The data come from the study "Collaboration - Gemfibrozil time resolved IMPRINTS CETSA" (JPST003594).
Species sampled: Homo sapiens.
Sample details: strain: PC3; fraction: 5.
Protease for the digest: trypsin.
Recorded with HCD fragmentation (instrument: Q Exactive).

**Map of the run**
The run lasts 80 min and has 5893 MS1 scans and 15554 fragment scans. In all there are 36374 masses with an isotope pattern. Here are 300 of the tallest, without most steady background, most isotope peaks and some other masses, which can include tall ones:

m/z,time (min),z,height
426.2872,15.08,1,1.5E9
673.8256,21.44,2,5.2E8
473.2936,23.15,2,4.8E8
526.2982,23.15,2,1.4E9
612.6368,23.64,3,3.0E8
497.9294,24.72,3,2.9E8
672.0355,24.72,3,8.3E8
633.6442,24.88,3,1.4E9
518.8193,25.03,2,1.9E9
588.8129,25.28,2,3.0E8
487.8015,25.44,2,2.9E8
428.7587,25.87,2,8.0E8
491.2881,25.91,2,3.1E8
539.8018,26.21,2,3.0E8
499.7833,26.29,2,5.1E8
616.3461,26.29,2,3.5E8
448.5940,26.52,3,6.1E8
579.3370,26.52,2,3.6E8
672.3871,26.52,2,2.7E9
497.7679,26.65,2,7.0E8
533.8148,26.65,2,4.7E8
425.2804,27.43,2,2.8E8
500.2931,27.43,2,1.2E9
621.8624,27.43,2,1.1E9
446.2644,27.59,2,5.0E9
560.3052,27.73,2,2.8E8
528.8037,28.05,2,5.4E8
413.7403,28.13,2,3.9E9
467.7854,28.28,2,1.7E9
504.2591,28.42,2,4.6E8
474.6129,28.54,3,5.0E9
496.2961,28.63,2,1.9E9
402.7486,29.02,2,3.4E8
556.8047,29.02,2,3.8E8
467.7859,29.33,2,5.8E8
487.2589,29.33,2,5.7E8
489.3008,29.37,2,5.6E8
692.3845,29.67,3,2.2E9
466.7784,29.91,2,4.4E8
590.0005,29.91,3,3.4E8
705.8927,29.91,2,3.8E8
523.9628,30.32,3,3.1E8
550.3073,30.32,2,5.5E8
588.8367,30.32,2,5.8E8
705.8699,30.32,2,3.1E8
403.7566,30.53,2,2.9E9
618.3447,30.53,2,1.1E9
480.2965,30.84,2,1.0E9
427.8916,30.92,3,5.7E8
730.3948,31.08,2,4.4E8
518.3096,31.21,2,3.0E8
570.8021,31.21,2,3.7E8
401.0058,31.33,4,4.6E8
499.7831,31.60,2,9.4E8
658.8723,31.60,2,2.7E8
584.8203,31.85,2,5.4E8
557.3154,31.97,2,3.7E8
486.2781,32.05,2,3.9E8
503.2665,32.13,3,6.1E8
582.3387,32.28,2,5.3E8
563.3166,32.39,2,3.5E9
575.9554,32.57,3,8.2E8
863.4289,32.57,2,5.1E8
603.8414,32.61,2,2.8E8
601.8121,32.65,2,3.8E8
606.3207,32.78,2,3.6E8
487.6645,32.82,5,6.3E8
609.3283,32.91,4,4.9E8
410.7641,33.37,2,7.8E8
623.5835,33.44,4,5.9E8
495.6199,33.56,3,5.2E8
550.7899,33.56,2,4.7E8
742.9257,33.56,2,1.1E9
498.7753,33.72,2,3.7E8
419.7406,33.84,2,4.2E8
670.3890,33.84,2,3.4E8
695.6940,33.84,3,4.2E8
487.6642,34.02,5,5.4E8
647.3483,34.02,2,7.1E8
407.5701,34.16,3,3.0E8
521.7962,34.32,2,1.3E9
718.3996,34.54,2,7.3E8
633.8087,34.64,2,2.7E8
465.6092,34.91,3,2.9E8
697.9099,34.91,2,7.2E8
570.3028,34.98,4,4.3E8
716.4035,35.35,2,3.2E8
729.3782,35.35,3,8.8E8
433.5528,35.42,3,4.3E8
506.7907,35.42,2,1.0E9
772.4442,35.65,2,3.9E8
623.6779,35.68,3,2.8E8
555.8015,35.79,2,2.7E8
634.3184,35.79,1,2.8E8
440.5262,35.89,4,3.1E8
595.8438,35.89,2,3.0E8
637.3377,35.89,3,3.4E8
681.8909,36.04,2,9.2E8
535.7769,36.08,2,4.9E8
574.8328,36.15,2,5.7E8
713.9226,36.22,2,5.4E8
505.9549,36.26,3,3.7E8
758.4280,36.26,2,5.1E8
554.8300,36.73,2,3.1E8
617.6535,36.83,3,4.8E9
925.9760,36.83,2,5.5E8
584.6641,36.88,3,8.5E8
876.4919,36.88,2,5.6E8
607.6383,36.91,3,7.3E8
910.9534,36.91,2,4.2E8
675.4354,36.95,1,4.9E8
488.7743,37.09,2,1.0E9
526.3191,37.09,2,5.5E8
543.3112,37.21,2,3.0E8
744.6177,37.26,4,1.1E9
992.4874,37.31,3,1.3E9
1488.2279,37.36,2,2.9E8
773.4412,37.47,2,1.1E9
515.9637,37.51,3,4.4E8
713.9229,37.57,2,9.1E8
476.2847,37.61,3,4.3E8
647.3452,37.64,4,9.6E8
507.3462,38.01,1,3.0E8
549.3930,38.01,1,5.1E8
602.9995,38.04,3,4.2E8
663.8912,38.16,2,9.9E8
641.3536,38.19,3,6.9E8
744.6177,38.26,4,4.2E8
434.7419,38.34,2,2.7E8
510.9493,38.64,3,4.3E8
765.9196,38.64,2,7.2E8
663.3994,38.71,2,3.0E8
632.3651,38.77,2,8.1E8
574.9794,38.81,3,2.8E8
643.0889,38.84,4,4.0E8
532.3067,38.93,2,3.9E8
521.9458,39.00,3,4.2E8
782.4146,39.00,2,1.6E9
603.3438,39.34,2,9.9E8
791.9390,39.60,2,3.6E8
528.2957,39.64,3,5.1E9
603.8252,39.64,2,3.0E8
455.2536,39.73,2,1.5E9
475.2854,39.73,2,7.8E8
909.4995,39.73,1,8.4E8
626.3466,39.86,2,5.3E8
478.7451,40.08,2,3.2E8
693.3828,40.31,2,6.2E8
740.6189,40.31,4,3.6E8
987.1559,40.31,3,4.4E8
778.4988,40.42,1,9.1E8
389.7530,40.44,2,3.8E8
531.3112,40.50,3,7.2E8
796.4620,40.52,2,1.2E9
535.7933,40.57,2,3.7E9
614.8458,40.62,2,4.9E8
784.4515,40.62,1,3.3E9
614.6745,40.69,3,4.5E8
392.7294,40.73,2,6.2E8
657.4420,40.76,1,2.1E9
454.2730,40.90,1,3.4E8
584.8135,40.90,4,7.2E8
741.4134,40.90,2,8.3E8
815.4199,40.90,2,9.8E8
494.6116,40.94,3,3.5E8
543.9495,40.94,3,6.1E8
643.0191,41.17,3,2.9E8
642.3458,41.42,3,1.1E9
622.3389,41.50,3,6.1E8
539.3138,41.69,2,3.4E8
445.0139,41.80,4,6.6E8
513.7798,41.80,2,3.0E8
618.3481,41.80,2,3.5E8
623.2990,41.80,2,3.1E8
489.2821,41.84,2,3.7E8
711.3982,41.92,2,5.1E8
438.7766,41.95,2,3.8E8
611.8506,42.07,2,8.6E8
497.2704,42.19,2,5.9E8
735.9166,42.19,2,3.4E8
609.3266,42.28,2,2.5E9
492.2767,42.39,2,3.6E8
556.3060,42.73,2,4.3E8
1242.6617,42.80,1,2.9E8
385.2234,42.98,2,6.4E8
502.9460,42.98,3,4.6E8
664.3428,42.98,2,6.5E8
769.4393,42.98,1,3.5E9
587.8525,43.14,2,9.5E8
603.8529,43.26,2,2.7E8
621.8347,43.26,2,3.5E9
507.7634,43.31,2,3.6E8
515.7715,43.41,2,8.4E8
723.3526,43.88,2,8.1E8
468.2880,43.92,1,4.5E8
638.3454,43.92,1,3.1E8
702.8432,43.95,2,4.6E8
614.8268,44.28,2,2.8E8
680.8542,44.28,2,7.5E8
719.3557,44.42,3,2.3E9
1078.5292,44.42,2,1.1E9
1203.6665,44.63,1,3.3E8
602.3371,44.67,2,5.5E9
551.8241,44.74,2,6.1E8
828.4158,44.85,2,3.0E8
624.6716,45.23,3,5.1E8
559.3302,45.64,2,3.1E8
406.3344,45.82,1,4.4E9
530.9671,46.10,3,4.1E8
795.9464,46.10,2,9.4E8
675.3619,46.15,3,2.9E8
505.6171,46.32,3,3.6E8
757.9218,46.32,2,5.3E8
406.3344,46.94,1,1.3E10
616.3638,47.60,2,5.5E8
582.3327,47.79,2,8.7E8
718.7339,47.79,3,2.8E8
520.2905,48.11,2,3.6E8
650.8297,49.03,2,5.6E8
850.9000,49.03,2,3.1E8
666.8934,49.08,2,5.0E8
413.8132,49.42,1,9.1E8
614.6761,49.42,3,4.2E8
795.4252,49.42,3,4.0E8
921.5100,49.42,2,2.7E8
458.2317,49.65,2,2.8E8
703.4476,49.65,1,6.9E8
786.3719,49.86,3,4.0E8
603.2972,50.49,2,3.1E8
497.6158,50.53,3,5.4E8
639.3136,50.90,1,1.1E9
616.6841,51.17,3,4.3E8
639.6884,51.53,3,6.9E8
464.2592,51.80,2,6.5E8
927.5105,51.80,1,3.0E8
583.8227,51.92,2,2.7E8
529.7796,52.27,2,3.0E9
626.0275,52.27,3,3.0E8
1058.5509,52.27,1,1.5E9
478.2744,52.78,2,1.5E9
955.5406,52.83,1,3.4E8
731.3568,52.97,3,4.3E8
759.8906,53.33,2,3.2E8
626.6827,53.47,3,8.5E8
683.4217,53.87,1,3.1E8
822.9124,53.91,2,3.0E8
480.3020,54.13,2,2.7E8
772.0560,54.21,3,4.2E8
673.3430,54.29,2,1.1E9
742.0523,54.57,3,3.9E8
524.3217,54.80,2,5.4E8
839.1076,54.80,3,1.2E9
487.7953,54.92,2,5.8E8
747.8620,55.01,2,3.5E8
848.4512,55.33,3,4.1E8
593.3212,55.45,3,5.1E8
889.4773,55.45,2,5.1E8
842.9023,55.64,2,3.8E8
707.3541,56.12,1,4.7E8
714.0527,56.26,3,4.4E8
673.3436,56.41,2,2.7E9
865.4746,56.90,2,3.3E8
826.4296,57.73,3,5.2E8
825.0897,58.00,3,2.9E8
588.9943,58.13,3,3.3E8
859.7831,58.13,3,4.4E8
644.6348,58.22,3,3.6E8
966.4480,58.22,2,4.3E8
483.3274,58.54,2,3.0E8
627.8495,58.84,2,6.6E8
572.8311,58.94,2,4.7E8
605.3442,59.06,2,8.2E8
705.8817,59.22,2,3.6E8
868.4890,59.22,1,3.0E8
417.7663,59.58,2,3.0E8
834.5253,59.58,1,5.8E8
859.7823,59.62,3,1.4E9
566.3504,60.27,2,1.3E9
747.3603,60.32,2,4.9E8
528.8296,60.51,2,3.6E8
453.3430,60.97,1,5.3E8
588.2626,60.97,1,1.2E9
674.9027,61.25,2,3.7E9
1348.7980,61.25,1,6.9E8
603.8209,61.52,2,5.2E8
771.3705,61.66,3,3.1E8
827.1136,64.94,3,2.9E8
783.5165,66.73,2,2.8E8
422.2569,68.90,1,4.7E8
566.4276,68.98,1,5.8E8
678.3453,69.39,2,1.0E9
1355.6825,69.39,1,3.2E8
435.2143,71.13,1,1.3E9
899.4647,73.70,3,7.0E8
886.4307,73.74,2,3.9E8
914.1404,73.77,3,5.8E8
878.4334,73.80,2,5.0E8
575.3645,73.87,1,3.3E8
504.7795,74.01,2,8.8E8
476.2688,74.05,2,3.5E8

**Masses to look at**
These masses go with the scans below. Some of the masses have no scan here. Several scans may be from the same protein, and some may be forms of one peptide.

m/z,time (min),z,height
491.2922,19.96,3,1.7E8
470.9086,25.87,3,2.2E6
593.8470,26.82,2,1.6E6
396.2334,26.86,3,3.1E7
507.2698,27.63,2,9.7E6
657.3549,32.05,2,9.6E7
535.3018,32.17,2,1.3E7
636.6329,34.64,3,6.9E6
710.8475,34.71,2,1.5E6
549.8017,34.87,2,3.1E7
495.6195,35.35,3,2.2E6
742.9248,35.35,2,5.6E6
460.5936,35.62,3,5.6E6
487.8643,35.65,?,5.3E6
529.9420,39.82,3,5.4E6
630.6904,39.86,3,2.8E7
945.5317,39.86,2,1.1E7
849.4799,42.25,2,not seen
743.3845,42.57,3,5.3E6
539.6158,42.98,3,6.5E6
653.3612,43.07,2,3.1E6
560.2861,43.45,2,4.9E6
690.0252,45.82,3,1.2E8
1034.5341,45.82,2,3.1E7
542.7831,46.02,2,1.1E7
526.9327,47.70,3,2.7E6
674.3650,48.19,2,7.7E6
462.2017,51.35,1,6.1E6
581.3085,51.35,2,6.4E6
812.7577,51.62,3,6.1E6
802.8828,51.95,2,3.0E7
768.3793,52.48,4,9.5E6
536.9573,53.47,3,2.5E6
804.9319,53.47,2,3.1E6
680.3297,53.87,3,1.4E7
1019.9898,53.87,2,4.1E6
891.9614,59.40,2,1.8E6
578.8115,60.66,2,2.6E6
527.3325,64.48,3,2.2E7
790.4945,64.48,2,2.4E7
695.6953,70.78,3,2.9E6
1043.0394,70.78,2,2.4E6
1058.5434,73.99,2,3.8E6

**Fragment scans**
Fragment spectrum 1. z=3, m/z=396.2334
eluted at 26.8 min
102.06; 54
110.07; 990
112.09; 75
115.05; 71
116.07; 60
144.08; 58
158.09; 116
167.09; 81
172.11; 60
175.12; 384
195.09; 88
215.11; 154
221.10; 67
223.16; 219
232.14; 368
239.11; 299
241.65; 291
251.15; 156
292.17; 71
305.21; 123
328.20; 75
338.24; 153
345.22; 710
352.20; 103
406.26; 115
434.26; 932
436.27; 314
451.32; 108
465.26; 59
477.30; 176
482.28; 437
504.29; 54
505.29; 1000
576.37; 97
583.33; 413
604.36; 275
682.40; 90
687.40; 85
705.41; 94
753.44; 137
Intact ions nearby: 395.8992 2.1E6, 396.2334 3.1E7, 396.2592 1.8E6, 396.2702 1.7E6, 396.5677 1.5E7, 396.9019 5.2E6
Candidate peptides:
1. [TMTpro]-EAVTHIGR: almost certain, 99%
From: Eukaryotic translation initiation factor 4E (EIF4E, P06730)
What each peak is:
505.29  b2
110.07  imm. H
434.26  b1
345.22  y3
482.28  y4
583.33  y5
175.12  y1
232.14  y2
239.11  internal TH
241.65  y4++
604.36  b3
223.16  internal HI-CO
477.30  a2
251.15  internal HI
215.11  y2-NH3
753.44  y7
305.21  whole tag
158.09  y1-NH3
406.26  a1
352.20  internal THI
576.37  a3
705.41  b4
682.40  y6
687.40  b4-H2O
112.09  imm. R-NH3
328.20  y3-NH3
292.17  y5++
221.10  internal TH-H2O
465.26  y4-NH3
102.06  imm. E

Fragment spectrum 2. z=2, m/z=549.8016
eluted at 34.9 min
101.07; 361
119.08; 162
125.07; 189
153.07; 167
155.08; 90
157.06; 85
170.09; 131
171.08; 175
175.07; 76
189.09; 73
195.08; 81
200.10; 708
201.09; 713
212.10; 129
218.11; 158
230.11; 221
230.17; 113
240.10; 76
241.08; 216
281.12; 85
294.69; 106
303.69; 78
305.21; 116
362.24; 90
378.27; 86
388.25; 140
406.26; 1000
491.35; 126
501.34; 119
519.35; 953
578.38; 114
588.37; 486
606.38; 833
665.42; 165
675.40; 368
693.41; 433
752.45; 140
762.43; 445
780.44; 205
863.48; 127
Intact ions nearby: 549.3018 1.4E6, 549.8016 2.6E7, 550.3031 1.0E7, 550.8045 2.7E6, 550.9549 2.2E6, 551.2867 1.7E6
Candidate peptides:
1. [TMTpro]-TLSSSTQA: almost certain, 99%
From: Heat shock cognate 71 kDa protein (HSPA8, P11142) (or a close relative)
What each peak is:
406.26  b1
519.35  b2
606.38  b3
201.09  y2-NH3
200.10  y2-H2O
588.37  b3-H2O
762.43  b5-H2O
693.41  b4
675.40  b4-H2O
101.07  imm. Q
230.11  internal TQ
780.44  b5
171.08  internal ST-H2O
665.42  a4
218.11  y2
752.45  a5
212.10  internal TQ-H2O
863.48  b6-H2O
491.35  a2
501.34  b2-H2O
305.21  whole tag
578.38  a3
378.27  a1
157.06  internal SS-H2O
175.07  internal SS
189.09  internal ST

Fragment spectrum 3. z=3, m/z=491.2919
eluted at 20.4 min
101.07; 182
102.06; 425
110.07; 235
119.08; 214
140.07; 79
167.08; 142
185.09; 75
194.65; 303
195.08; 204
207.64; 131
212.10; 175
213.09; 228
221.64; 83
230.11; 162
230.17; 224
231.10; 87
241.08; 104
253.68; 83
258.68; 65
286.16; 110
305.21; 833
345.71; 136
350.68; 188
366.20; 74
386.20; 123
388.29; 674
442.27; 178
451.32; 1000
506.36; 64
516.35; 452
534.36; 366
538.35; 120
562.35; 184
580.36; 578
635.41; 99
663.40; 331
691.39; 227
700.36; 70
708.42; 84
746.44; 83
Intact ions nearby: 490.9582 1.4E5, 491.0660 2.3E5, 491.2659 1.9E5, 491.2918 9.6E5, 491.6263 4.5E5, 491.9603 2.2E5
Candidate peptides:
1. K[TMTpro]TETQEK[TMTpro]: more likely than not, 80%
From: Thymosin beta-4 (TMSB4X, P62328) (or a close relative), if the peptide is right
What each peak is:
451.32  y1
305.21  whole tag
580.36  y2
516.35  b2-H2O
102.06  imm. E
534.36  b2
663.40  b3
691.39  y3-NH3
562.35  y2-H2O
101.07  imm. Q
345.71  y3-H2O++
635.41  a3
708.42  y3
746.44  b4-H2O
258.68  b2-H2O++
506.36  a2

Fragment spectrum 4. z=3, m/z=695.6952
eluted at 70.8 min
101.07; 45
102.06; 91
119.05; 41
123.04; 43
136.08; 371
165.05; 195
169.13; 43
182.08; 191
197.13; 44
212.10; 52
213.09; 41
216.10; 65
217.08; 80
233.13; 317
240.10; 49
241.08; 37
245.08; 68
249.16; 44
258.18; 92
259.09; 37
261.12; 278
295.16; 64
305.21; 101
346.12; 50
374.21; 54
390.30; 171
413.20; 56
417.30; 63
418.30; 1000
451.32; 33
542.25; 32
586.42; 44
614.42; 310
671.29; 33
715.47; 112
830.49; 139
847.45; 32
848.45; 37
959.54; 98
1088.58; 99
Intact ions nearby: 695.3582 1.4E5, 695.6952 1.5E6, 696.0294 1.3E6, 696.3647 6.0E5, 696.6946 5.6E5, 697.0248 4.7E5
Candidate peptides:
1. [TMTpro]-IPVTDEEQTNVPYIY: almost certain, 99%
From: Thioredoxin reductase 1, cytoplasmic (TXNRD1, Q16881)
What each peak is:
418.30  b1
136.08  imm. Y
233.13  internal PY-CO
614.42  b3
261.12  internal PY
182.08  y1
390.30  a1
830.49  b5
715.47  b4
305.21  whole tag
1088.58  b7
959.54  b6
102.06  imm. E
217.08  internal TD
245.08  internal DE
216.10  internal TN
295.16  y2
413.20  internal PVTD
374.21  internal PYI
346.12  internal TDE
101.07  imm. Q
586.42  a3
197.13  internal PV
169.13  internal PV-CO
241.08  internal EE-H2O
259.09  internal EE
671.29  internal PVTDEE
542.25  internal PVTDE

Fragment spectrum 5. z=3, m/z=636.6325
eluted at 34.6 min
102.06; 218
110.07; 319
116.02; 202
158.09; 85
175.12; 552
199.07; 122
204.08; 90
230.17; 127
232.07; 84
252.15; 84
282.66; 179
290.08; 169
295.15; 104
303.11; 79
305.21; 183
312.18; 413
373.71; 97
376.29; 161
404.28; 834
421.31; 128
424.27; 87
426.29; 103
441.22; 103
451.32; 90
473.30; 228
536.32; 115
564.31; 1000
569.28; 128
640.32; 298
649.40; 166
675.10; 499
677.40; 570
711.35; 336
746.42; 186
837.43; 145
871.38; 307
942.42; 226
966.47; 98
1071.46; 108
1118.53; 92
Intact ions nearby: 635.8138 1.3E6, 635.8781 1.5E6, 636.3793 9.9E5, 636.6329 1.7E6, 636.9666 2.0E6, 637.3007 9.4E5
Candidate peptides:
1. [TMTpro]-VC[Carbamidomethyl]LC[Carbamidomethyl]EAC[Carbamidomethyl]AAQEHR: almost certain, 99%
From: E3 ubiquitin-protein ligase TRIM47 (TRIM47, Q96LD4)
What each peak is:
564.31  b2
404.28  b1
677.40  b3
175.12  y1
312.18  y2
711.35  y6
110.07  imm. H
871.38  y7
640.32  y5
942.42  y8
102.06  imm. E
305.21  whole tag
290.08  internal C[Carbamidomethyl]E
649.40  a3
376.29  a1
837.43  b4
569.28  y4
536.32  a2
1071.46  y9
295.15  y2-NH3
441.22  y3
966.47  b5
204.08  internal AC[Carbamidomethyl]-CO
158.09  y1-NH3
232.07  internal AC[Carbamidomethyl]
303.11  internal AC[Carbamidomethyl]A

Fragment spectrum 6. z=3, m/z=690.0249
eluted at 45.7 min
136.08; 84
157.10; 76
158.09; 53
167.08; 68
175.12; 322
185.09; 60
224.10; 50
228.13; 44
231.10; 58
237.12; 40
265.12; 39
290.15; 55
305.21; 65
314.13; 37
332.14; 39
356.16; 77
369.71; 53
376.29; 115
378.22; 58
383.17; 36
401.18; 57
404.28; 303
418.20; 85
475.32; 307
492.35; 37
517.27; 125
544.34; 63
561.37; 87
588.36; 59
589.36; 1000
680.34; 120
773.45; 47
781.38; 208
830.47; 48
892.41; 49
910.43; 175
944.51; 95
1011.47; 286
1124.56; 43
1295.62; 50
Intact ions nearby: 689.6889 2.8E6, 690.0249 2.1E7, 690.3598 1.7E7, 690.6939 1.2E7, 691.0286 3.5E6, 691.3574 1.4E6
Candidate peptides:
1. [TMTpro]-VANPSGNLTETYVQDR: almost certain, 99%
From: Filamin-A (FLNA, P21333)
What each peak is:
589.36  b3
175.12  y1
475.32  b2
404.28  b1
1011.47  y8
781.38  y6
910.43  y7
517.27  y4
680.34  y5
376.29  a1
944.51  b7
561.37  a3
418.20  y3
136.08  imm. Y
356.16  internal NPSG
157.10  internal PS-CO
167.08  internal PS-H2O
305.21  whole tag
185.09  internal PS
231.10  internal TE
401.18  y3-NH3
290.15  y2
158.09  y1-NH3
1295.62  y11
892.41  y7-H2O
830.47  b6
773.45  b5
228.13  internal NL
1124.56  y9
237.12  internal TY-CO
265.12  internal TY
332.14  internal TET
314.13  internal TET-H2O

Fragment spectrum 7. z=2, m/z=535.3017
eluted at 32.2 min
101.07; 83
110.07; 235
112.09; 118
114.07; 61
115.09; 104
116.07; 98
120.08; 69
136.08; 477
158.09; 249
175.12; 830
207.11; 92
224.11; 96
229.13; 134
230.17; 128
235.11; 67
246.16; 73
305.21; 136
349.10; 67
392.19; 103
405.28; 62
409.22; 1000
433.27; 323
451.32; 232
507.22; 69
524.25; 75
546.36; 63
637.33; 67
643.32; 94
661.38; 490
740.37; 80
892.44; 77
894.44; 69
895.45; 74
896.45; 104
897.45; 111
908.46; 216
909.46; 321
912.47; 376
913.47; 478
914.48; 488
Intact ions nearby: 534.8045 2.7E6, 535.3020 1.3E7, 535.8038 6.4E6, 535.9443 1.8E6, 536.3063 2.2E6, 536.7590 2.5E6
Candidate peptides:
1. [TMTpro]-ALGDYAR: more likely than not, 65%
2. [TMTpro]-AGLDYAR: less likely, 25%
The peaks leave doubt about the order of one residue pair.
From: Proline-rich protein 35 (PRR35, P0CG20), if the peptide is right
What each peak is under the best match:
409.22  y3
175.12  y1
661.38  b4
136.08  imm. Y
158.09  y1-NH3
305.21  whole tag
229.13  y2-NH3
112.09  imm. R-NH3
392.19  y3-NH3
207.11  internal YA-CO
524.25  y4
246.16  y2
507.22  y4-NH3
235.11  internal YA
546.36  b3

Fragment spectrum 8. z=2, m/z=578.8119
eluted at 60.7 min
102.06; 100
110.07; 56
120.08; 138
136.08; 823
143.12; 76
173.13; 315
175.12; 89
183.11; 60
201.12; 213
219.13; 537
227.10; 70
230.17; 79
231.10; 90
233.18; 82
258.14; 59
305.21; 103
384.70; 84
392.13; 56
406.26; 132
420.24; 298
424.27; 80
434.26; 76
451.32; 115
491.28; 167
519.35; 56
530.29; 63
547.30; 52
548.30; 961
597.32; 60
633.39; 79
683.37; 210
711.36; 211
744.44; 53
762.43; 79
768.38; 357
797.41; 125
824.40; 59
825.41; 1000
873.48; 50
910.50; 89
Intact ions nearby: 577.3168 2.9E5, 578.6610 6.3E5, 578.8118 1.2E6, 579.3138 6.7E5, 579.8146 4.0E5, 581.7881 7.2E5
Candidate peptides:
1. [TMTpro]-DAGYGGISL: about even, 50%
2. [TMTpro]-DAGYGGLSL: about even, 50%
The sequence fits with Ile and with Leu.
From: Filamin-A (FLNA, P21333) (or a close relative)
What each peak is under the best match:
825.41  b6
548.30  b3
136.08  imm. Y
219.13  y2
768.38  b5
420.24  b1
201.12  y2-H2O
711.36  b4
683.37  a4
491.28  b2
797.41  a6
305.21  whole tag
530.29  b3-H2O
258.14  internal GIS

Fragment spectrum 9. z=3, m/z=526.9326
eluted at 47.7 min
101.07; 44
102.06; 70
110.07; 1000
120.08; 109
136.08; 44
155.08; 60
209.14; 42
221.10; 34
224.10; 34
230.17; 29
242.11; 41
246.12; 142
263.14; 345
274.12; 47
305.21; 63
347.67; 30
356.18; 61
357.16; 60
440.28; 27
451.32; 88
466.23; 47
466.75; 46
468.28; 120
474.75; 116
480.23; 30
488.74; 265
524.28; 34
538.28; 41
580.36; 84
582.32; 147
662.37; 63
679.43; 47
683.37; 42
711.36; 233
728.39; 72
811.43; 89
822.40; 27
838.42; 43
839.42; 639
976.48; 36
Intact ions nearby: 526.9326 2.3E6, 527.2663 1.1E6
Candidate peptides:
1. [TMTpro]-YNEQHVPGSPF: almost certain, 99%
From: Filamin-A (FLNA, P21333)
What each peak is:
110.07  imm. H
839.42  b4
263.14  y2
488.74  b5++
711.36  b3
582.32  b2
468.28  b1
120.08  imm. F
811.43  a4
102.06  imm. E
305.21  whole tag
155.08  internal PG
136.08  imm. Y
101.07  imm. Q
683.37  a3
242.11  internal PGS
538.28  b6++
976.48  b5
224.10  internal PGS-H2O
480.23  b5-NH3++
440.28  a1
822.40  b4-NH3

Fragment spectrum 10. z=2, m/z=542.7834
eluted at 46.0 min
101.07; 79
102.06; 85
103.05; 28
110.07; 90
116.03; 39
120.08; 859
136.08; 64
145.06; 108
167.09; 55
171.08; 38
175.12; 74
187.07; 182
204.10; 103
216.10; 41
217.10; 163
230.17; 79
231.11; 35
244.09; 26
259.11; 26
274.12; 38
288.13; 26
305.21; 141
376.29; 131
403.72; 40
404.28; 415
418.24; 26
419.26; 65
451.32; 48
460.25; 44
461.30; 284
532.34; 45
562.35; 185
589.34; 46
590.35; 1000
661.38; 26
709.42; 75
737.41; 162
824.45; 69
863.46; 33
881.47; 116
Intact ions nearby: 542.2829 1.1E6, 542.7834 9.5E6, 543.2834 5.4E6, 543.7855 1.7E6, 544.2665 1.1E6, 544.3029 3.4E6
Candidate peptides:
1. [TMTpro]-VGEFSGAN: almost certain, 99%
From: Thioredoxin (TXN, P10599)
What each peak is:
590.35  b3
120.08  imm. F
404.28  b1
461.30  b2
562.35  a3
187.07  y2-NH3
737.41  b4
305.21  whole tag
376.29  a1
881.47  b6
145.06  internal SG
204.10  y2
102.06  imm. E
709.42  a4
824.45  b5
216.10  internal SGA
116.03  y1-NH3
863.46  b6-H2O
244.09  y3-NH3

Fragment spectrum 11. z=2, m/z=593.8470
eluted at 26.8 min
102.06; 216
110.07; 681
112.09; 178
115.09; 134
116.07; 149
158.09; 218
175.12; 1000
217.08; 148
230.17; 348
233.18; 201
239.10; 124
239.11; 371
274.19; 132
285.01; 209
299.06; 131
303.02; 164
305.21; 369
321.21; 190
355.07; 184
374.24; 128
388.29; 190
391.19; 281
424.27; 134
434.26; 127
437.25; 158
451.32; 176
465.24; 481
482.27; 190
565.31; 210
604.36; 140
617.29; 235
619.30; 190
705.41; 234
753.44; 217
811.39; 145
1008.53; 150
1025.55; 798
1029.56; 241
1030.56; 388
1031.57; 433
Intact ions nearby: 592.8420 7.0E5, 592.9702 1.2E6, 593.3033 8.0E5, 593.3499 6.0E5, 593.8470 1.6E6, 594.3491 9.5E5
The same neutral mass as scan 1, in a different charge state and at about the same time. Recurring here: that scan's b1, b3, b4, y1 and y7.
Candidate peptides:
1. [TMTpro]-EAVTHIGR: highly likely, 95%
From: Eukaryotic translation initiation factor 4E (EIF4E, P06730)
What each peak is:
175.12  y1
110.07  imm. H
305.21  whole tag
705.41  b4
158.09  y1-NH3
753.44  y7
102.06  imm. E
112.09  imm. R-NH3
604.36  b3
434.26  b1

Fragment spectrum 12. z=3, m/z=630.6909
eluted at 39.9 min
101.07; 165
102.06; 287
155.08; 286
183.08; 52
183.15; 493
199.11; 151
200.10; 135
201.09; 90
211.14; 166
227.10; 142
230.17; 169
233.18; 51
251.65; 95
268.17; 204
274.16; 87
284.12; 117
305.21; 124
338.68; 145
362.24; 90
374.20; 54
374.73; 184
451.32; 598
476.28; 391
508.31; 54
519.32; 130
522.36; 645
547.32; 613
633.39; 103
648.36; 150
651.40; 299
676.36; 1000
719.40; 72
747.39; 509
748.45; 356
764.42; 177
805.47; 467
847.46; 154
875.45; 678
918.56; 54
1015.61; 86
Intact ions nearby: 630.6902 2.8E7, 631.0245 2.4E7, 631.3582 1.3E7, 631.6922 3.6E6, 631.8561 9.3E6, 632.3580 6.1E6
Candidate peptides:
1. [TMTpro]-GNAEAQPLGPEAK[TMTpro]: almost certain, 99%
From: Glutamate-rich protein 5 (ERICH5, Q6P6B1)
What each peak is:
676.36  b4
875.45  b6
522.36  y2
547.32  b3
451.32  y1
747.39  b5
183.15  internal PL-CO
805.47  y5
476.28  b2
748.45  y4
651.40  y3
102.06  imm. E
155.08  internal GP
268.17  internal PLG
374.73  y4++
211.14  internal PL
101.07  imm. Q
847.46  a6
199.11  internal PE-CO
648.36  a4
227.10  internal PE
200.10  internal AQ
519.32  a3
305.21  whole tag
284.12  internal GPE
633.39  y3-H2O
362.24  b1
201.09  internal AE
1015.61  y7
719.40  a5
508.31  y7++
918.56  y6
183.08  internal AE-H2O

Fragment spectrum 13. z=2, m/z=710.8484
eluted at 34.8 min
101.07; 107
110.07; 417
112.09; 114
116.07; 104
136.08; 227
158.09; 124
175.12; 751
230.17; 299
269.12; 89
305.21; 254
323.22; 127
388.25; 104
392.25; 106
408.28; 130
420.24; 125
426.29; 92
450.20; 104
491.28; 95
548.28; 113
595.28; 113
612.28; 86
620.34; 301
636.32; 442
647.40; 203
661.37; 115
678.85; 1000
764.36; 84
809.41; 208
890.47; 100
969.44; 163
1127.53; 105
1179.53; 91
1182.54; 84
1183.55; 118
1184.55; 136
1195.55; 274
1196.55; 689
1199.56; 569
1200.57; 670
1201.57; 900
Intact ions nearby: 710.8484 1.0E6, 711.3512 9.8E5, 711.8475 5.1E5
Candidate peptides:
1. [TMTpro]-M[Oxidation]C[Carbamidomethyl]ITQYER: almost certain, 99%
From: Major prion protein (PRNP, P04156)
What each peak is:
678.85  precursor-CH4SO++
175.12  y1
305.21  whole tag
136.08  imm. Y
809.41  y6
969.44  y7
158.09  y1-NH3
661.37  b3-CH4SO
112.09  imm. R-NH3
595.28  y4
548.28  b2-CH4SO
101.07  imm. Q
450.20  y3-NH3
890.47  b5-CH4SO
612.28  b2

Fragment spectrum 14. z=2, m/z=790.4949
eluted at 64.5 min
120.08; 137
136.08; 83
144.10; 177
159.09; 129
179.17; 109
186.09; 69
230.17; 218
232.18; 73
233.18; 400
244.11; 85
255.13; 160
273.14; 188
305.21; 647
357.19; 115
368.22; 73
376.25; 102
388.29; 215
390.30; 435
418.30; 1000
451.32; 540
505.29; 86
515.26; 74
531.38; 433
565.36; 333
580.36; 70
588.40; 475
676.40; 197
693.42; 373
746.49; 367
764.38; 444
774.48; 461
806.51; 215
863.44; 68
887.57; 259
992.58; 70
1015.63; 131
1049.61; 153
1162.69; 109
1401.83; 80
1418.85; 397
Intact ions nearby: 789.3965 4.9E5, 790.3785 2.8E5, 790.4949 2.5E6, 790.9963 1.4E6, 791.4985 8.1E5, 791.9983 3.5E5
Candidate peptides:
1. [TMTpro]-LLGWIQNK[TMTpro]: almost certain, 99%
From: Filamin-A (FLNA, P21333) (or a close relative)
What each peak is:
418.30  b1
305.21  whole tag
451.32  y1
588.40  b3
774.48  b4
390.30  a1
531.38  b2
693.42  y3
746.49  a4
565.36  y2
887.57  b5
806.51  y4
676.40  y3-NH3
1049.61  y6
1015.63  b6
159.09  imm. W
357.19  internal LGW
1162.69  y7
244.11  internal GW
992.58  y5

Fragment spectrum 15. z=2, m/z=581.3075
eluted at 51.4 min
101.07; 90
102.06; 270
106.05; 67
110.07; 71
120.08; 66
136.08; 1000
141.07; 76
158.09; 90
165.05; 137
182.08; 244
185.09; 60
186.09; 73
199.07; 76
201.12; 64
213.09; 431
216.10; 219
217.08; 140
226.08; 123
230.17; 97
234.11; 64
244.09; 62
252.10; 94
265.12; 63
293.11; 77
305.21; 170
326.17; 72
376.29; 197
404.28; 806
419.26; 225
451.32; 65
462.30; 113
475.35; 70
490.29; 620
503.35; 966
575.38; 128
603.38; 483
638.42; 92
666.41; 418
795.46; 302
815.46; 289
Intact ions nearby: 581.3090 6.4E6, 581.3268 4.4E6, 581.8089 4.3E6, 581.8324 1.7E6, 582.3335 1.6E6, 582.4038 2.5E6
Candidate peptides:
1. [TMTpro]-VVYENAY: almost certain, 98%
From: Thioredoxin reductase 1, cytoplasmic (TXNRD1, Q16881)
What each peak is:
136.08  imm. Y
503.35  b2
404.28  b1
666.41  b3
795.46  b4
102.06  imm. E
182.08  y1
216.10  internal EN-CO
376.29  a1
305.21  whole tag
226.08  internal EN-H2O
638.42  a3
158.09  internal NA-CO
293.11  internal YE
186.09  internal NA
475.35  a2
265.12  internal YE-CO
244.09  internal EN

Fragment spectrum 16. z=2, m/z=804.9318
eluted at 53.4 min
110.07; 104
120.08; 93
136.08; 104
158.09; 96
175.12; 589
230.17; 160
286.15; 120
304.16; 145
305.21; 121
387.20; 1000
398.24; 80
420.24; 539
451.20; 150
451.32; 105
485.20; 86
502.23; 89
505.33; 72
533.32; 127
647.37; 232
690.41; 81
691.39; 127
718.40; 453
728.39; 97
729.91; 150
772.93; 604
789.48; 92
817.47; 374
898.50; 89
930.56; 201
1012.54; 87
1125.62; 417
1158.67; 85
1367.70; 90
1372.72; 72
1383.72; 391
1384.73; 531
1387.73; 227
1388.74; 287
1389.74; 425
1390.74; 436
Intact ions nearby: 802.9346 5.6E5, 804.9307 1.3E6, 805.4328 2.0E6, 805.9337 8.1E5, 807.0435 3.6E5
Candidate peptides:
1. [TMTpro]-DINAVLIDM[Oxidation]ER: almost certain, 99%
From: Double-stranded RNA-specific adenosine deaminase (ADAR, P55265)
What each peak is:
387.20  y3-CH4SO
772.93  precursor-CH4SO++
175.12  y1
420.24  b1
718.40  b4
1125.62  y10-CH4SO
817.47  b5
647.37  b3
930.56  b6
451.20  y3
304.16  y2
533.32  b2
305.21  whole tag
286.15  y2-H2O
728.39  y6-CH4SO
158.09  y1-NH3
789.48  a5
502.23  y4-CH4SO
898.50  y8-CH4SO
1012.54  y9-CH4SO
1158.67  b8
690.41  a4
398.24  internal INAV
505.33  a2

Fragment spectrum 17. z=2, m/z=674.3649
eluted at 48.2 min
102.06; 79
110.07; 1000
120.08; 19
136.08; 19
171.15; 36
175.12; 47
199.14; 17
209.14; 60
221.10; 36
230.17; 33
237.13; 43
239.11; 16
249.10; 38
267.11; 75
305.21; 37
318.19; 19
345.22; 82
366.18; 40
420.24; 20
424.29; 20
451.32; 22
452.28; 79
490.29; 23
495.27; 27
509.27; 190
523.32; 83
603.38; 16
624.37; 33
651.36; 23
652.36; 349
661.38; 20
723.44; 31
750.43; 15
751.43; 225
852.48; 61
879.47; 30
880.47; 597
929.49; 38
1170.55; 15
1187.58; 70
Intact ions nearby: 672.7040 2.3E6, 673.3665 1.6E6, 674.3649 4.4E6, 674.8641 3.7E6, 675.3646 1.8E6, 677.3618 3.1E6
Candidate peptides:
1. [TMTpro]-FAEVEHVVN: highly likely, 95%
From: L-xylulose reductase (DCXR, Q7Z4W1)
What each peak is:
110.07  imm. H
880.47  b5
652.36  b3
751.43  b4
509.27  b6++
523.32  b2
452.28  b1
102.06  imm. E
267.11  internal EH
852.48  a5
209.14  internal HV-CO
237.13  internal HV
366.18  internal VEH
249.10  internal EH-H2O
305.21  whole tag
171.15  internal VV-CO
624.37  a3
723.44  a4
424.29  a1
120.08  imm. F
199.14  internal VV
239.11  internal EH-CO

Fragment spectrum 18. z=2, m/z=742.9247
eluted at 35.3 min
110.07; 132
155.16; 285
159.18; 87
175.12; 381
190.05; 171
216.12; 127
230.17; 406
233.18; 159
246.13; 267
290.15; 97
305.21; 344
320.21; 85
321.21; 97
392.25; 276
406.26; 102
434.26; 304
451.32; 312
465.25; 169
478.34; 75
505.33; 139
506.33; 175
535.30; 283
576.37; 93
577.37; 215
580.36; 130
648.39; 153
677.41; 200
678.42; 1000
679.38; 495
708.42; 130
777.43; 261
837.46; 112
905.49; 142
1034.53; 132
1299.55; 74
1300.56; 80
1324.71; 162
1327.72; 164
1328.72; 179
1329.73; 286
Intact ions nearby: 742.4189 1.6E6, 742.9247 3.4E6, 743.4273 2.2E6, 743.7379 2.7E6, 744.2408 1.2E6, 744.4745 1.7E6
Candidate peptides:
1. [TMTpro]-ETIEQEK[TMTpro]: almost certain, 99%
From: Thymosin beta-4 (TMSB4X, P62328) (or a close relative)
What each peak is:
305.21  whole tag
451.32  y1
434.26  b1
535.30  b2
777.43  b4
648.39  b3
905.49  b5
1034.53  b6
580.36  y2
708.42  y3
837.46  y4
406.26  a1

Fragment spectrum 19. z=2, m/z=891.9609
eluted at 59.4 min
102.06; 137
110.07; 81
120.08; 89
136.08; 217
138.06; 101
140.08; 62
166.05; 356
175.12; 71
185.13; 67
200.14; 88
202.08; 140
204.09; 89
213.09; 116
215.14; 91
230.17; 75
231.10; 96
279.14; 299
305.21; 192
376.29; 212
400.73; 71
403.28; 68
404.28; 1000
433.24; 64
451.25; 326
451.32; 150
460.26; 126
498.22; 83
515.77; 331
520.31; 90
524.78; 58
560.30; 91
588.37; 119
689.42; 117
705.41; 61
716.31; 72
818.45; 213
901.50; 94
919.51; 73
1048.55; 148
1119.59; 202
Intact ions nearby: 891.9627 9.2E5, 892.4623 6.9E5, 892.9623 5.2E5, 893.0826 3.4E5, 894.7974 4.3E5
Candidate peptides:
1. [TMTpro]-VPSTETEALASNLM[Oxidation]: almost certain, 99%
From: Rab GDP dissociation inhibitor alpha (GDI1, P31150)
What each peak is:
404.28  b1
166.05  y1
279.14  y2
818.45  b5
376.29  a1
1119.59  b8
305.21  whole tag
1048.55  b7
202.08  internal SN
102.06  imm. E
588.37  b3
689.42  b4
213.09  internal TE-H2O
231.10  internal TE
901.50  b6-H2O
215.14  y2-CH4SO
919.51  b6
185.13  internal AL

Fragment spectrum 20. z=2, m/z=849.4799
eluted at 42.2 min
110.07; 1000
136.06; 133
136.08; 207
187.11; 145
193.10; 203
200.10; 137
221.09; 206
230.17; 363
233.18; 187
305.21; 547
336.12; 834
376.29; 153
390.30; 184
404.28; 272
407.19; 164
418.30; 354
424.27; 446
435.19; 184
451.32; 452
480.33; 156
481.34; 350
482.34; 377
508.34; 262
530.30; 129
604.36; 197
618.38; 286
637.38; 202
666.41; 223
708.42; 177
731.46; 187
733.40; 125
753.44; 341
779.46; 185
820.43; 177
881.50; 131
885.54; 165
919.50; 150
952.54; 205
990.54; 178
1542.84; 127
Candidate peptides:
1. [TMTpro]-IGEESVAAGEK[TMTpro]: almost certain, 99%
From: Inositol monophosphatase 1 (IMPA1, P29218)
What each peak is:
305.21  whole tag
451.32  y1
418.30  b1
637.38  y3
604.36  b3
779.46  y5
390.30  a1
990.54  b7
708.42  y4
820.43  b5
919.50  b6
200.10  internal AAG
733.40  b4

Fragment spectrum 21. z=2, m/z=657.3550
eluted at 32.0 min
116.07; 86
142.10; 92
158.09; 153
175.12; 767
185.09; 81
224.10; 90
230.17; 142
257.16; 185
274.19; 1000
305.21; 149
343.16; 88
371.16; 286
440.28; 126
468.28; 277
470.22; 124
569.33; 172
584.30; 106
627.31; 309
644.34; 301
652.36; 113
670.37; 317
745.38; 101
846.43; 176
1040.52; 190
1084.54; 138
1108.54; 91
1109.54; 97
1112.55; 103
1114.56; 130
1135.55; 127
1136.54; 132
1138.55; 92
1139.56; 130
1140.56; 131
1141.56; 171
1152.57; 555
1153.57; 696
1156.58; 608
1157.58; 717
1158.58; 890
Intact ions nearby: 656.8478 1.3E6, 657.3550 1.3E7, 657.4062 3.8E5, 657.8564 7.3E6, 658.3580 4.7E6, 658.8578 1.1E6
Candidate peptides:
1. [TMTpro]-YTTPSGEVR: almost certain, 99%
From: Puromycin-sensitive aminopeptidase (NPEPPS, P55786) (or a close relative)
What each peak is:
274.19  y2
175.12  y1
670.37  b3
627.31  y6-NH3
644.34  y6
371.16  internal PSGE
468.28  b1
1040.52  b7
257.16  y2-NH3
846.43  y8
569.33  b2
158.09  y1-NH3
305.21  whole tag
440.28  a1
470.22  internal PSGEV
652.36  b3-H2O
745.38  y7
343.16  internal TPSG
185.09  internal PS

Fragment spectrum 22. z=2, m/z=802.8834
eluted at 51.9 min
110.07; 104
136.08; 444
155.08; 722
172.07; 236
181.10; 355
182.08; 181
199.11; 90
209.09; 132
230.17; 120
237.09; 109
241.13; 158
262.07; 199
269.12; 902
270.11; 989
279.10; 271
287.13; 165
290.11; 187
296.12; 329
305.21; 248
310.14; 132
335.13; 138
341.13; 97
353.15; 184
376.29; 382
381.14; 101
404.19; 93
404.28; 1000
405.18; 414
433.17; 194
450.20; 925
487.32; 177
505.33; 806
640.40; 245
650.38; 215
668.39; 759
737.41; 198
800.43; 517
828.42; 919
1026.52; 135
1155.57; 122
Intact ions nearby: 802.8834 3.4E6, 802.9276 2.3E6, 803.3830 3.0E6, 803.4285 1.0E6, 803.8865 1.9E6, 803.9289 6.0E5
Candidate peptides:
1. [TMTpro]-VTYC[Carbamidomethyl]PTEPGNY: almost certain, 99%
From: Filamin-A (FLNA, P21333)
What each peak is:
404.28  b1
450.20  y4
828.42  b4
269.12  internal PGN
505.33  b2
668.39  b3
155.08  internal PG
800.43  a4
136.08  imm. Y
376.29  a1
181.10  internal PT-H2O
296.12  y2
279.10  y2-NH3
305.21  whole tag
640.40  a3
172.07  internal GN
650.38  b3-H2O
433.17  y4-NH3
353.15  y3
182.08  y1
487.32  b2-H2O
335.13  y3-H2O
1026.52  b6
1155.57  b7
199.11  internal PT

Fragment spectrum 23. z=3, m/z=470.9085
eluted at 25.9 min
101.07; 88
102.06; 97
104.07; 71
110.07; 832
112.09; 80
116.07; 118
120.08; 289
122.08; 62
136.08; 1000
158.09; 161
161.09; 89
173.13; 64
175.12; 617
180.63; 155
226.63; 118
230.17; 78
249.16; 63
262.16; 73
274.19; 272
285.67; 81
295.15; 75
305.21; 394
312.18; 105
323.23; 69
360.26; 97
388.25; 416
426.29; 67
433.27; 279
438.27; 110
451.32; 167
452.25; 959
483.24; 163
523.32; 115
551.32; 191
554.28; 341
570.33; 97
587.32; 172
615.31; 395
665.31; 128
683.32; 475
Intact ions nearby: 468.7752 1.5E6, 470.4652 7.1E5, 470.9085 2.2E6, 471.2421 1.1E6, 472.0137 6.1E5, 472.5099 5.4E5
Candidate peptides:
1. [TMTpro]-M[Oxidation]YIEAGNHR: almost certain, 99%
From: Antiviral innate immune response effector IFIT1 (IFIT1, P09914)
What each peak is:
136.08  imm. Y
452.25  b1
110.07  imm. H
175.12  y1
683.32  y6
615.31  b2
305.21  whole tag
554.28  y5
551.32  b2-CH4SO
587.32  a2
483.24  y4
158.09  y1-NH3
665.31  y6-H2O
312.18  y2
102.06  imm. E
112.09  imm. R-NH3
295.15  y2-NH3

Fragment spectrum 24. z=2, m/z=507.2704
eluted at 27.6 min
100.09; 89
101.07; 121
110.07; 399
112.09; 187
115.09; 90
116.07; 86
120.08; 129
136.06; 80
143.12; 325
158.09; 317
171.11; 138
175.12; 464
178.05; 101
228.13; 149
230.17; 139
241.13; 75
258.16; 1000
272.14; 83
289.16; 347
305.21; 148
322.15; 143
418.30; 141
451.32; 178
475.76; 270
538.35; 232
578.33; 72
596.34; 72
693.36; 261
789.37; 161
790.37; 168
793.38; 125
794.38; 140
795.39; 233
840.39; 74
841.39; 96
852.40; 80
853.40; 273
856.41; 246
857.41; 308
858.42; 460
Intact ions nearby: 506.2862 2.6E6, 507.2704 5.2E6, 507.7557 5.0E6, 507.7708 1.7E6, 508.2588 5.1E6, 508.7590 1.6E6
Candidate peptides:
1. [TMTpro]-GFSEGGR: more likely than not, 80%
From: Sarcoplasmic/endoplasmic reticulum calcium ATPase regulator ARLN (ARLN, Q8WVX3), if the peptide is right
What each peak is:
175.12  y1
289.16  y3
158.09  y1-NH3
112.09  imm. R-NH3
305.21  whole tag
120.08  imm. F
272.14  y3-NH3
596.34  b3
578.33  b3-H2O

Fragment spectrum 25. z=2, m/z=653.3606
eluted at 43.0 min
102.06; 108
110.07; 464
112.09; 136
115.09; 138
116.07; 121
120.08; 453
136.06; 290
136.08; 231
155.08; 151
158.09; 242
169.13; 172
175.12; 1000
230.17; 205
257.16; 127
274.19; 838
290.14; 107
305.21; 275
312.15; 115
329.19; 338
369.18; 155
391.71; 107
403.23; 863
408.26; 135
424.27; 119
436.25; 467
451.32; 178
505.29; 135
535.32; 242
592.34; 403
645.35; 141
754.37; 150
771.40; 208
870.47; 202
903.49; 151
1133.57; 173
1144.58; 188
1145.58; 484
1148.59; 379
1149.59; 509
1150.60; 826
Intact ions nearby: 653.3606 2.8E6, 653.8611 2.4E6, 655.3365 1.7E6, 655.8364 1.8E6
Candidate peptides:
1. [TMTpro]-MVGPVDEVR: almost certain, 99%
From: Cathepsin D (CTSD, P07339)
What each peak is:
175.12  y1
403.23  y3
274.19  y2
436.25  b1
592.34  b3
305.21  whole tag
535.32  b2
158.09  y1-NH3
771.40  y7
870.47  y8
369.18  internal GPVD
903.49  b6
155.08  internal GP
754.37  y7-NH3
112.09  imm. R-NH3
408.26  a1
257.16  y2-NH3
312.15  internal PVD
102.06  imm. E

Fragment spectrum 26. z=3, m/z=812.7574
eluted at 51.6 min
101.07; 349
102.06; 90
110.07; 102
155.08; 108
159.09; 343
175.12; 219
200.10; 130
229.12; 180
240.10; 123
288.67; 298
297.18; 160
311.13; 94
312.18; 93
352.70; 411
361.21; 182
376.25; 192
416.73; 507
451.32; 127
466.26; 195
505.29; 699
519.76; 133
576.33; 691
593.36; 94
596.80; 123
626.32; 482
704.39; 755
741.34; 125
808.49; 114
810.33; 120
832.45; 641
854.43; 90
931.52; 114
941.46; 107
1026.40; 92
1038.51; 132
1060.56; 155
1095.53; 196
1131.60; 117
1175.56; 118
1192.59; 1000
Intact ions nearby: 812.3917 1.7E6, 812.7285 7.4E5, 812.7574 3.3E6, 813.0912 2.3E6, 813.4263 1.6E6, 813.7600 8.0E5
Candidate peptides:
1. [TMTpro]-AEAQQVEALPGPSLDQWHR: almost certain, 99%
From: ADP-ribosylation factor-like protein 6-interacting protein 4 (ARL6IP4, Q66PJ3)
What each peak is:
1192.59  y10
704.39  b4
505.29  b2
576.33  b3
832.45  b5
626.32  y4
101.07  imm. Q
159.09  imm. W
175.12  y1
1095.53  y9
376.25  b1
229.12  internal VE
1060.56  b7
519.76  y8++
1038.51  y8
200.10  internal AQ
741.34  y5
596.80  y10++
1175.56  y10-NH3
1131.60  b8
931.52  b6
155.08  internal PG
941.46  y7
110.07  imm. H
312.18  y2
102.06  imm. E
854.43  y6

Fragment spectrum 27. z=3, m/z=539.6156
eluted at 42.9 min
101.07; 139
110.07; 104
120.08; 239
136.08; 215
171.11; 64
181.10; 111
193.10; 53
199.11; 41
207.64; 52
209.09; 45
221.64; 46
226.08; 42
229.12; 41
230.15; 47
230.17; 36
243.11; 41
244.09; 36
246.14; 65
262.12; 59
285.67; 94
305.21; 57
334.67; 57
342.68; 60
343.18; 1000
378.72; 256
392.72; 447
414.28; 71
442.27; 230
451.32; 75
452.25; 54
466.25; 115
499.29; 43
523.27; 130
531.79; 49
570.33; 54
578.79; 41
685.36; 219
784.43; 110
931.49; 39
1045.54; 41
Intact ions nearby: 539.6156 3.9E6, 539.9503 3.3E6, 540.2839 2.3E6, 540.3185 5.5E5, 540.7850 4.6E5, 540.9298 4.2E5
Candidate peptides:
1. [TMTpro]-HQDVFNQPTLN: almost certain, 99%
From: Fumarylacetoacetase (FAH, P16930)
What each peak is:
343.18  b3++
392.72  b4++
120.08  imm. F
442.27  b1
685.36  b3
101.07  imm. Q
523.27  b6++
466.25  b5++
181.10  internal PT-H2O
784.43  b4
110.07  imm. H
285.67  b2++
414.28  a1
246.14  y2
171.11  internal PT-CO
262.12  internal FN
305.21  whole tag
334.67  b3-NH3++
570.33  b2
221.64  b1++
578.79  b7-NH3++
199.11  internal PT
229.12  y2-NH3
243.11  internal NQ
1045.54  b6
931.49  b5
244.09  internal QD

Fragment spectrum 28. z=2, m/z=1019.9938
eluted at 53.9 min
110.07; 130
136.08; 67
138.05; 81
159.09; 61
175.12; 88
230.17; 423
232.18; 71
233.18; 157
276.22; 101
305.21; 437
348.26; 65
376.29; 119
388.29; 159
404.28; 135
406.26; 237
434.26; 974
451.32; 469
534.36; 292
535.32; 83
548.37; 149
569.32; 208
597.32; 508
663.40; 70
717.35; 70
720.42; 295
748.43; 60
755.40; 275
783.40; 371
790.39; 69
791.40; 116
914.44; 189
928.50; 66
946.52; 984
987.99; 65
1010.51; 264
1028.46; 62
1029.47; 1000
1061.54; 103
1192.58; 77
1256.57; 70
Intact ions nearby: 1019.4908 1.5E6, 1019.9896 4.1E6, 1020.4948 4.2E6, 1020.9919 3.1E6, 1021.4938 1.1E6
Candidate peptides:
1. [TMTpro]-EYWMDPEGEM[Oxidation]K[TMTpro]: almost certain, 98%
From: Activated RNA polymerase II transcriptional coactivator p15 (SUB1, P53999)
What each peak is:
1029.47  b5
946.52  y6-CH4SO
434.26  b1
597.32  b2
451.32  y1
305.21  whole tag
783.40  b3
720.42  y4-CH4SO
534.36  y2-CH4SO
755.40  a3
1010.51  y6
406.26  a1
569.32  a2
914.44  b4
1061.54  y7-CH4SO
1192.58  y8-CH4SO
663.40  y3-CH4SO
136.08  imm. Y
987.99  precursor-CH4SO++
159.09  imm. W

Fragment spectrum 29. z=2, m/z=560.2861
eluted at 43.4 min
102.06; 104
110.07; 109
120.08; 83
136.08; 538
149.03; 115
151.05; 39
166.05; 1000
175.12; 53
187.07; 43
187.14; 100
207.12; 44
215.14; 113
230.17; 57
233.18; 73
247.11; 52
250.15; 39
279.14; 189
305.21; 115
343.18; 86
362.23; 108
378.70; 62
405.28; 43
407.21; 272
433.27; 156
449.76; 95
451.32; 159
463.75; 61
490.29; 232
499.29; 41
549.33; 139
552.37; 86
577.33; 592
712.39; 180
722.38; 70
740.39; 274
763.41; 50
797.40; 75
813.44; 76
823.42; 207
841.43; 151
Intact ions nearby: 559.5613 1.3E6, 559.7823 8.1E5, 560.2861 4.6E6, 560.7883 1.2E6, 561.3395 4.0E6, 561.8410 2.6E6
Candidate peptides:
1. [TMTpro]-GAGSYTIM[Oxidation]: almost certain, 99%
From: Filamin-A (FLNA, P21333)
What each peak is:
166.05  y1
577.33  b4
136.08  imm. Y
740.39  b5
490.29  b3
823.42  b6-H2O
279.14  y2
712.39  a5
433.27  b2
841.43  b6
549.33  a4
305.21  whole tag
215.14  y2-CH4SO
362.23  b1
102.06  y1-CH4SO
813.44  a6
722.38  b5-H2O
405.28  a2

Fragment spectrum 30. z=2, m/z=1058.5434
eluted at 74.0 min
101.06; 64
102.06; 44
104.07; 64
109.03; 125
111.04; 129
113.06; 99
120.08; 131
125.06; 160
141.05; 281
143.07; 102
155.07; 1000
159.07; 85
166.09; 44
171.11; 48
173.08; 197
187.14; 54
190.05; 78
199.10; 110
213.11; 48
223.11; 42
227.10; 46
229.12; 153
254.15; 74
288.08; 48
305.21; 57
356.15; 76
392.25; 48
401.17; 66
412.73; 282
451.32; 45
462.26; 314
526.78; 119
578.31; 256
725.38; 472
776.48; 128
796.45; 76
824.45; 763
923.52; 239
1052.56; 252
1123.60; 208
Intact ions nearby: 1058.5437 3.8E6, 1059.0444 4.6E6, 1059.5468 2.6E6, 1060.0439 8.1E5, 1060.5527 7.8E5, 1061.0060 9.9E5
Candidate peptides:
1. [TMTpro]-SADFVVEAIGDDVGTLGF: almost certain, 99%
From: Filamin-A (FLNA, P21333)
What each peak is:
824.45  b5
725.38  b4
578.31  b3
1052.56  b7
923.52  b6
1123.60  b8
120.08  imm. F
796.45  a5
401.17  internal IGDD
305.21  whole tag
288.08  internal GDD
392.25  b1
166.09  y1
102.06  imm. E
223.11  y2

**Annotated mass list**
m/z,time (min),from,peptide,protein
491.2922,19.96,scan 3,K[TMTpro]TETQEK[TMTpro] (uncertain),"TMSB4X (or a close relative), if the peptide is right"
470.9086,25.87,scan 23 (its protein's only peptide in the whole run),[TMTpro]-M[Oxidation]YIEAGNHR,IFIT1 (rests on one peptide)
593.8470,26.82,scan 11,[TMTpro]-EAVTHIGR,EIF4E
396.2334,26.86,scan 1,[TMTpro]-EAVTHIGR,EIF4E
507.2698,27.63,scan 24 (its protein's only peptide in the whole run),[TMTpro]-GFSEGGR (uncertain),"ARLN, if the peptide is right (rests on one peptide)"
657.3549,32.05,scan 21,[TMTpro]-YTTPSGEVR,NPEPPS (or a close relative)
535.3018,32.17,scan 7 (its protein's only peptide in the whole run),[TMTpro]-ALGDYAR (uncertain),"PRR35, if the peptide is right (rests on one peptide)"
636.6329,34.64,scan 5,[TMTpro]-VC[Carbamidomethyl]LC[Carbamidomethyl]EAC[Carbamidomethyl]AAQEHR,TRIM47
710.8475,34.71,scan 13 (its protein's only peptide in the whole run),[TMTpro]-M[Oxidation]C[Carbamidomethyl]ITQYER,PRNP (rests on one peptide)
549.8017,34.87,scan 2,[TMTpro]-TLSSSTQA,HSPA8 (or a close relative)
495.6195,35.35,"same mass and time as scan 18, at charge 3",[TMTpro]-ETIEQEK[TMTpro],TMSB4X (or a close relative)
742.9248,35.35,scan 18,[TMTpro]-ETIEQEK[TMTpro],TMSB4X (or a close relative)
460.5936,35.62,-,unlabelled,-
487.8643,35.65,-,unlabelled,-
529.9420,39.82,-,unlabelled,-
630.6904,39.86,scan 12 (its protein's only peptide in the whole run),[TMTpro]-GNAEAQPLGPEAK[TMTpro],ERICH5 (rests on one peptide)
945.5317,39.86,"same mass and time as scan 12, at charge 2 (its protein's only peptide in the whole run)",[TMTpro]-GNAEAQPLGPEAK[TMTpro],ERICH5 (rests on one peptide)
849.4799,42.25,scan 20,[TMTpro]-IGEESVAAGEK[TMTpro],IMPA1
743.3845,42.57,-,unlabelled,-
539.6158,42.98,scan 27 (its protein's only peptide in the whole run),[TMTpro]-HQDVFNQPTLN,FAH (rests on one peptide)
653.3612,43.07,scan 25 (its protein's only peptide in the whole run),[TMTpro]-MVGPVDEVR,CTSD (rests on one peptide)
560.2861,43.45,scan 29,[TMTpro]-GAGSYTIM[Oxidation],FLNA
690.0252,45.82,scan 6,[TMTpro]-VANPSGNLTETYVQDR,FLNA
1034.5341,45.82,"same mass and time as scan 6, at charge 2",[TMTpro]-VANPSGNLTETYVQDR,FLNA
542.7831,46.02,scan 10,[TMTpro]-VGEFSGAN,TXN
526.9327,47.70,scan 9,[TMTpro]-YNEQHVPGSPF,FLNA
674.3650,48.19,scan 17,[TMTpro]-FAEVEHVVN,DCXR
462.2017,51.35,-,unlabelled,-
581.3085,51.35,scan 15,[TMTpro]-VVYENAY,TXNRD1
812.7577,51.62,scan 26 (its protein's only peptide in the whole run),[TMTpro]-AEAQQVEALPGPSLDQWHR,ARL6IP4 (rests on one peptide)
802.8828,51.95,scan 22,[TMTpro]-VTYC[Carbamidomethyl]PTEPGNY,FLNA
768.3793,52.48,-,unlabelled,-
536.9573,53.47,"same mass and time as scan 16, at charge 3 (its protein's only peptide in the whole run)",[TMTpro]-DINAVLIDM[Oxidation]ER,ADAR (rests on one peptide)
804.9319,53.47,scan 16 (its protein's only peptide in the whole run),[TMTpro]-DINAVLIDM[Oxidation]ER,ADAR (rests on one peptide)
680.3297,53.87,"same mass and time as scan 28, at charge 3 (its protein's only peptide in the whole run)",[TMTpro]-EYWMDPEGEM[Oxidation]K[TMTpro],SUB1 (rests on one peptide)
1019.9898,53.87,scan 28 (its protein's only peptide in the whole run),[TMTpro]-EYWMDPEGEM[Oxidation]K[TMTpro],SUB1 (rests on one peptide)
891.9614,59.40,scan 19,[TMTpro]-VPSTETEALASNLM[Oxidation],GDI1
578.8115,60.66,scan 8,[TMTpro]-DAGYGGISL (I or L uncertain),FLNA (or a close relative)
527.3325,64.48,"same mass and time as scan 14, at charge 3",[TMTpro]-LLGWIQNK[TMTpro],FLNA (or a close relative)
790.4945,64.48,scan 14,[TMTpro]-LLGWIQNK[TMTpro],FLNA (or a close relative)
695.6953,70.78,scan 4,[TMTpro]-IPVTDEEQTNVPYIY,TXNRD1
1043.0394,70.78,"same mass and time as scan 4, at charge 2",[TMTpro]-IPVTDEEQTNVPYIY,TXNRD1
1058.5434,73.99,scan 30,[TMTpro]-SADFVVEAIGDDVGTLGF,FLNA

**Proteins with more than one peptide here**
- Scans 4 and 15: 2 peptides of Thioredoxin reductase 1, cytoplasmic (TXNRD1, Q16881). These scans cover residues 275-281 and 466-480 of its 649 residues.
- Scans 6, 8, 9, 14, 22, 29 and 30: 7 peptides of Filamin-A (FLNA, P21333). These scans cover residues 172-179, 594-611, 842-849, 1297-1312, 1938-1948, 2074-2082 and 2104-2114 of its 2647 residues. 2 of the peptides could also come from a close relative.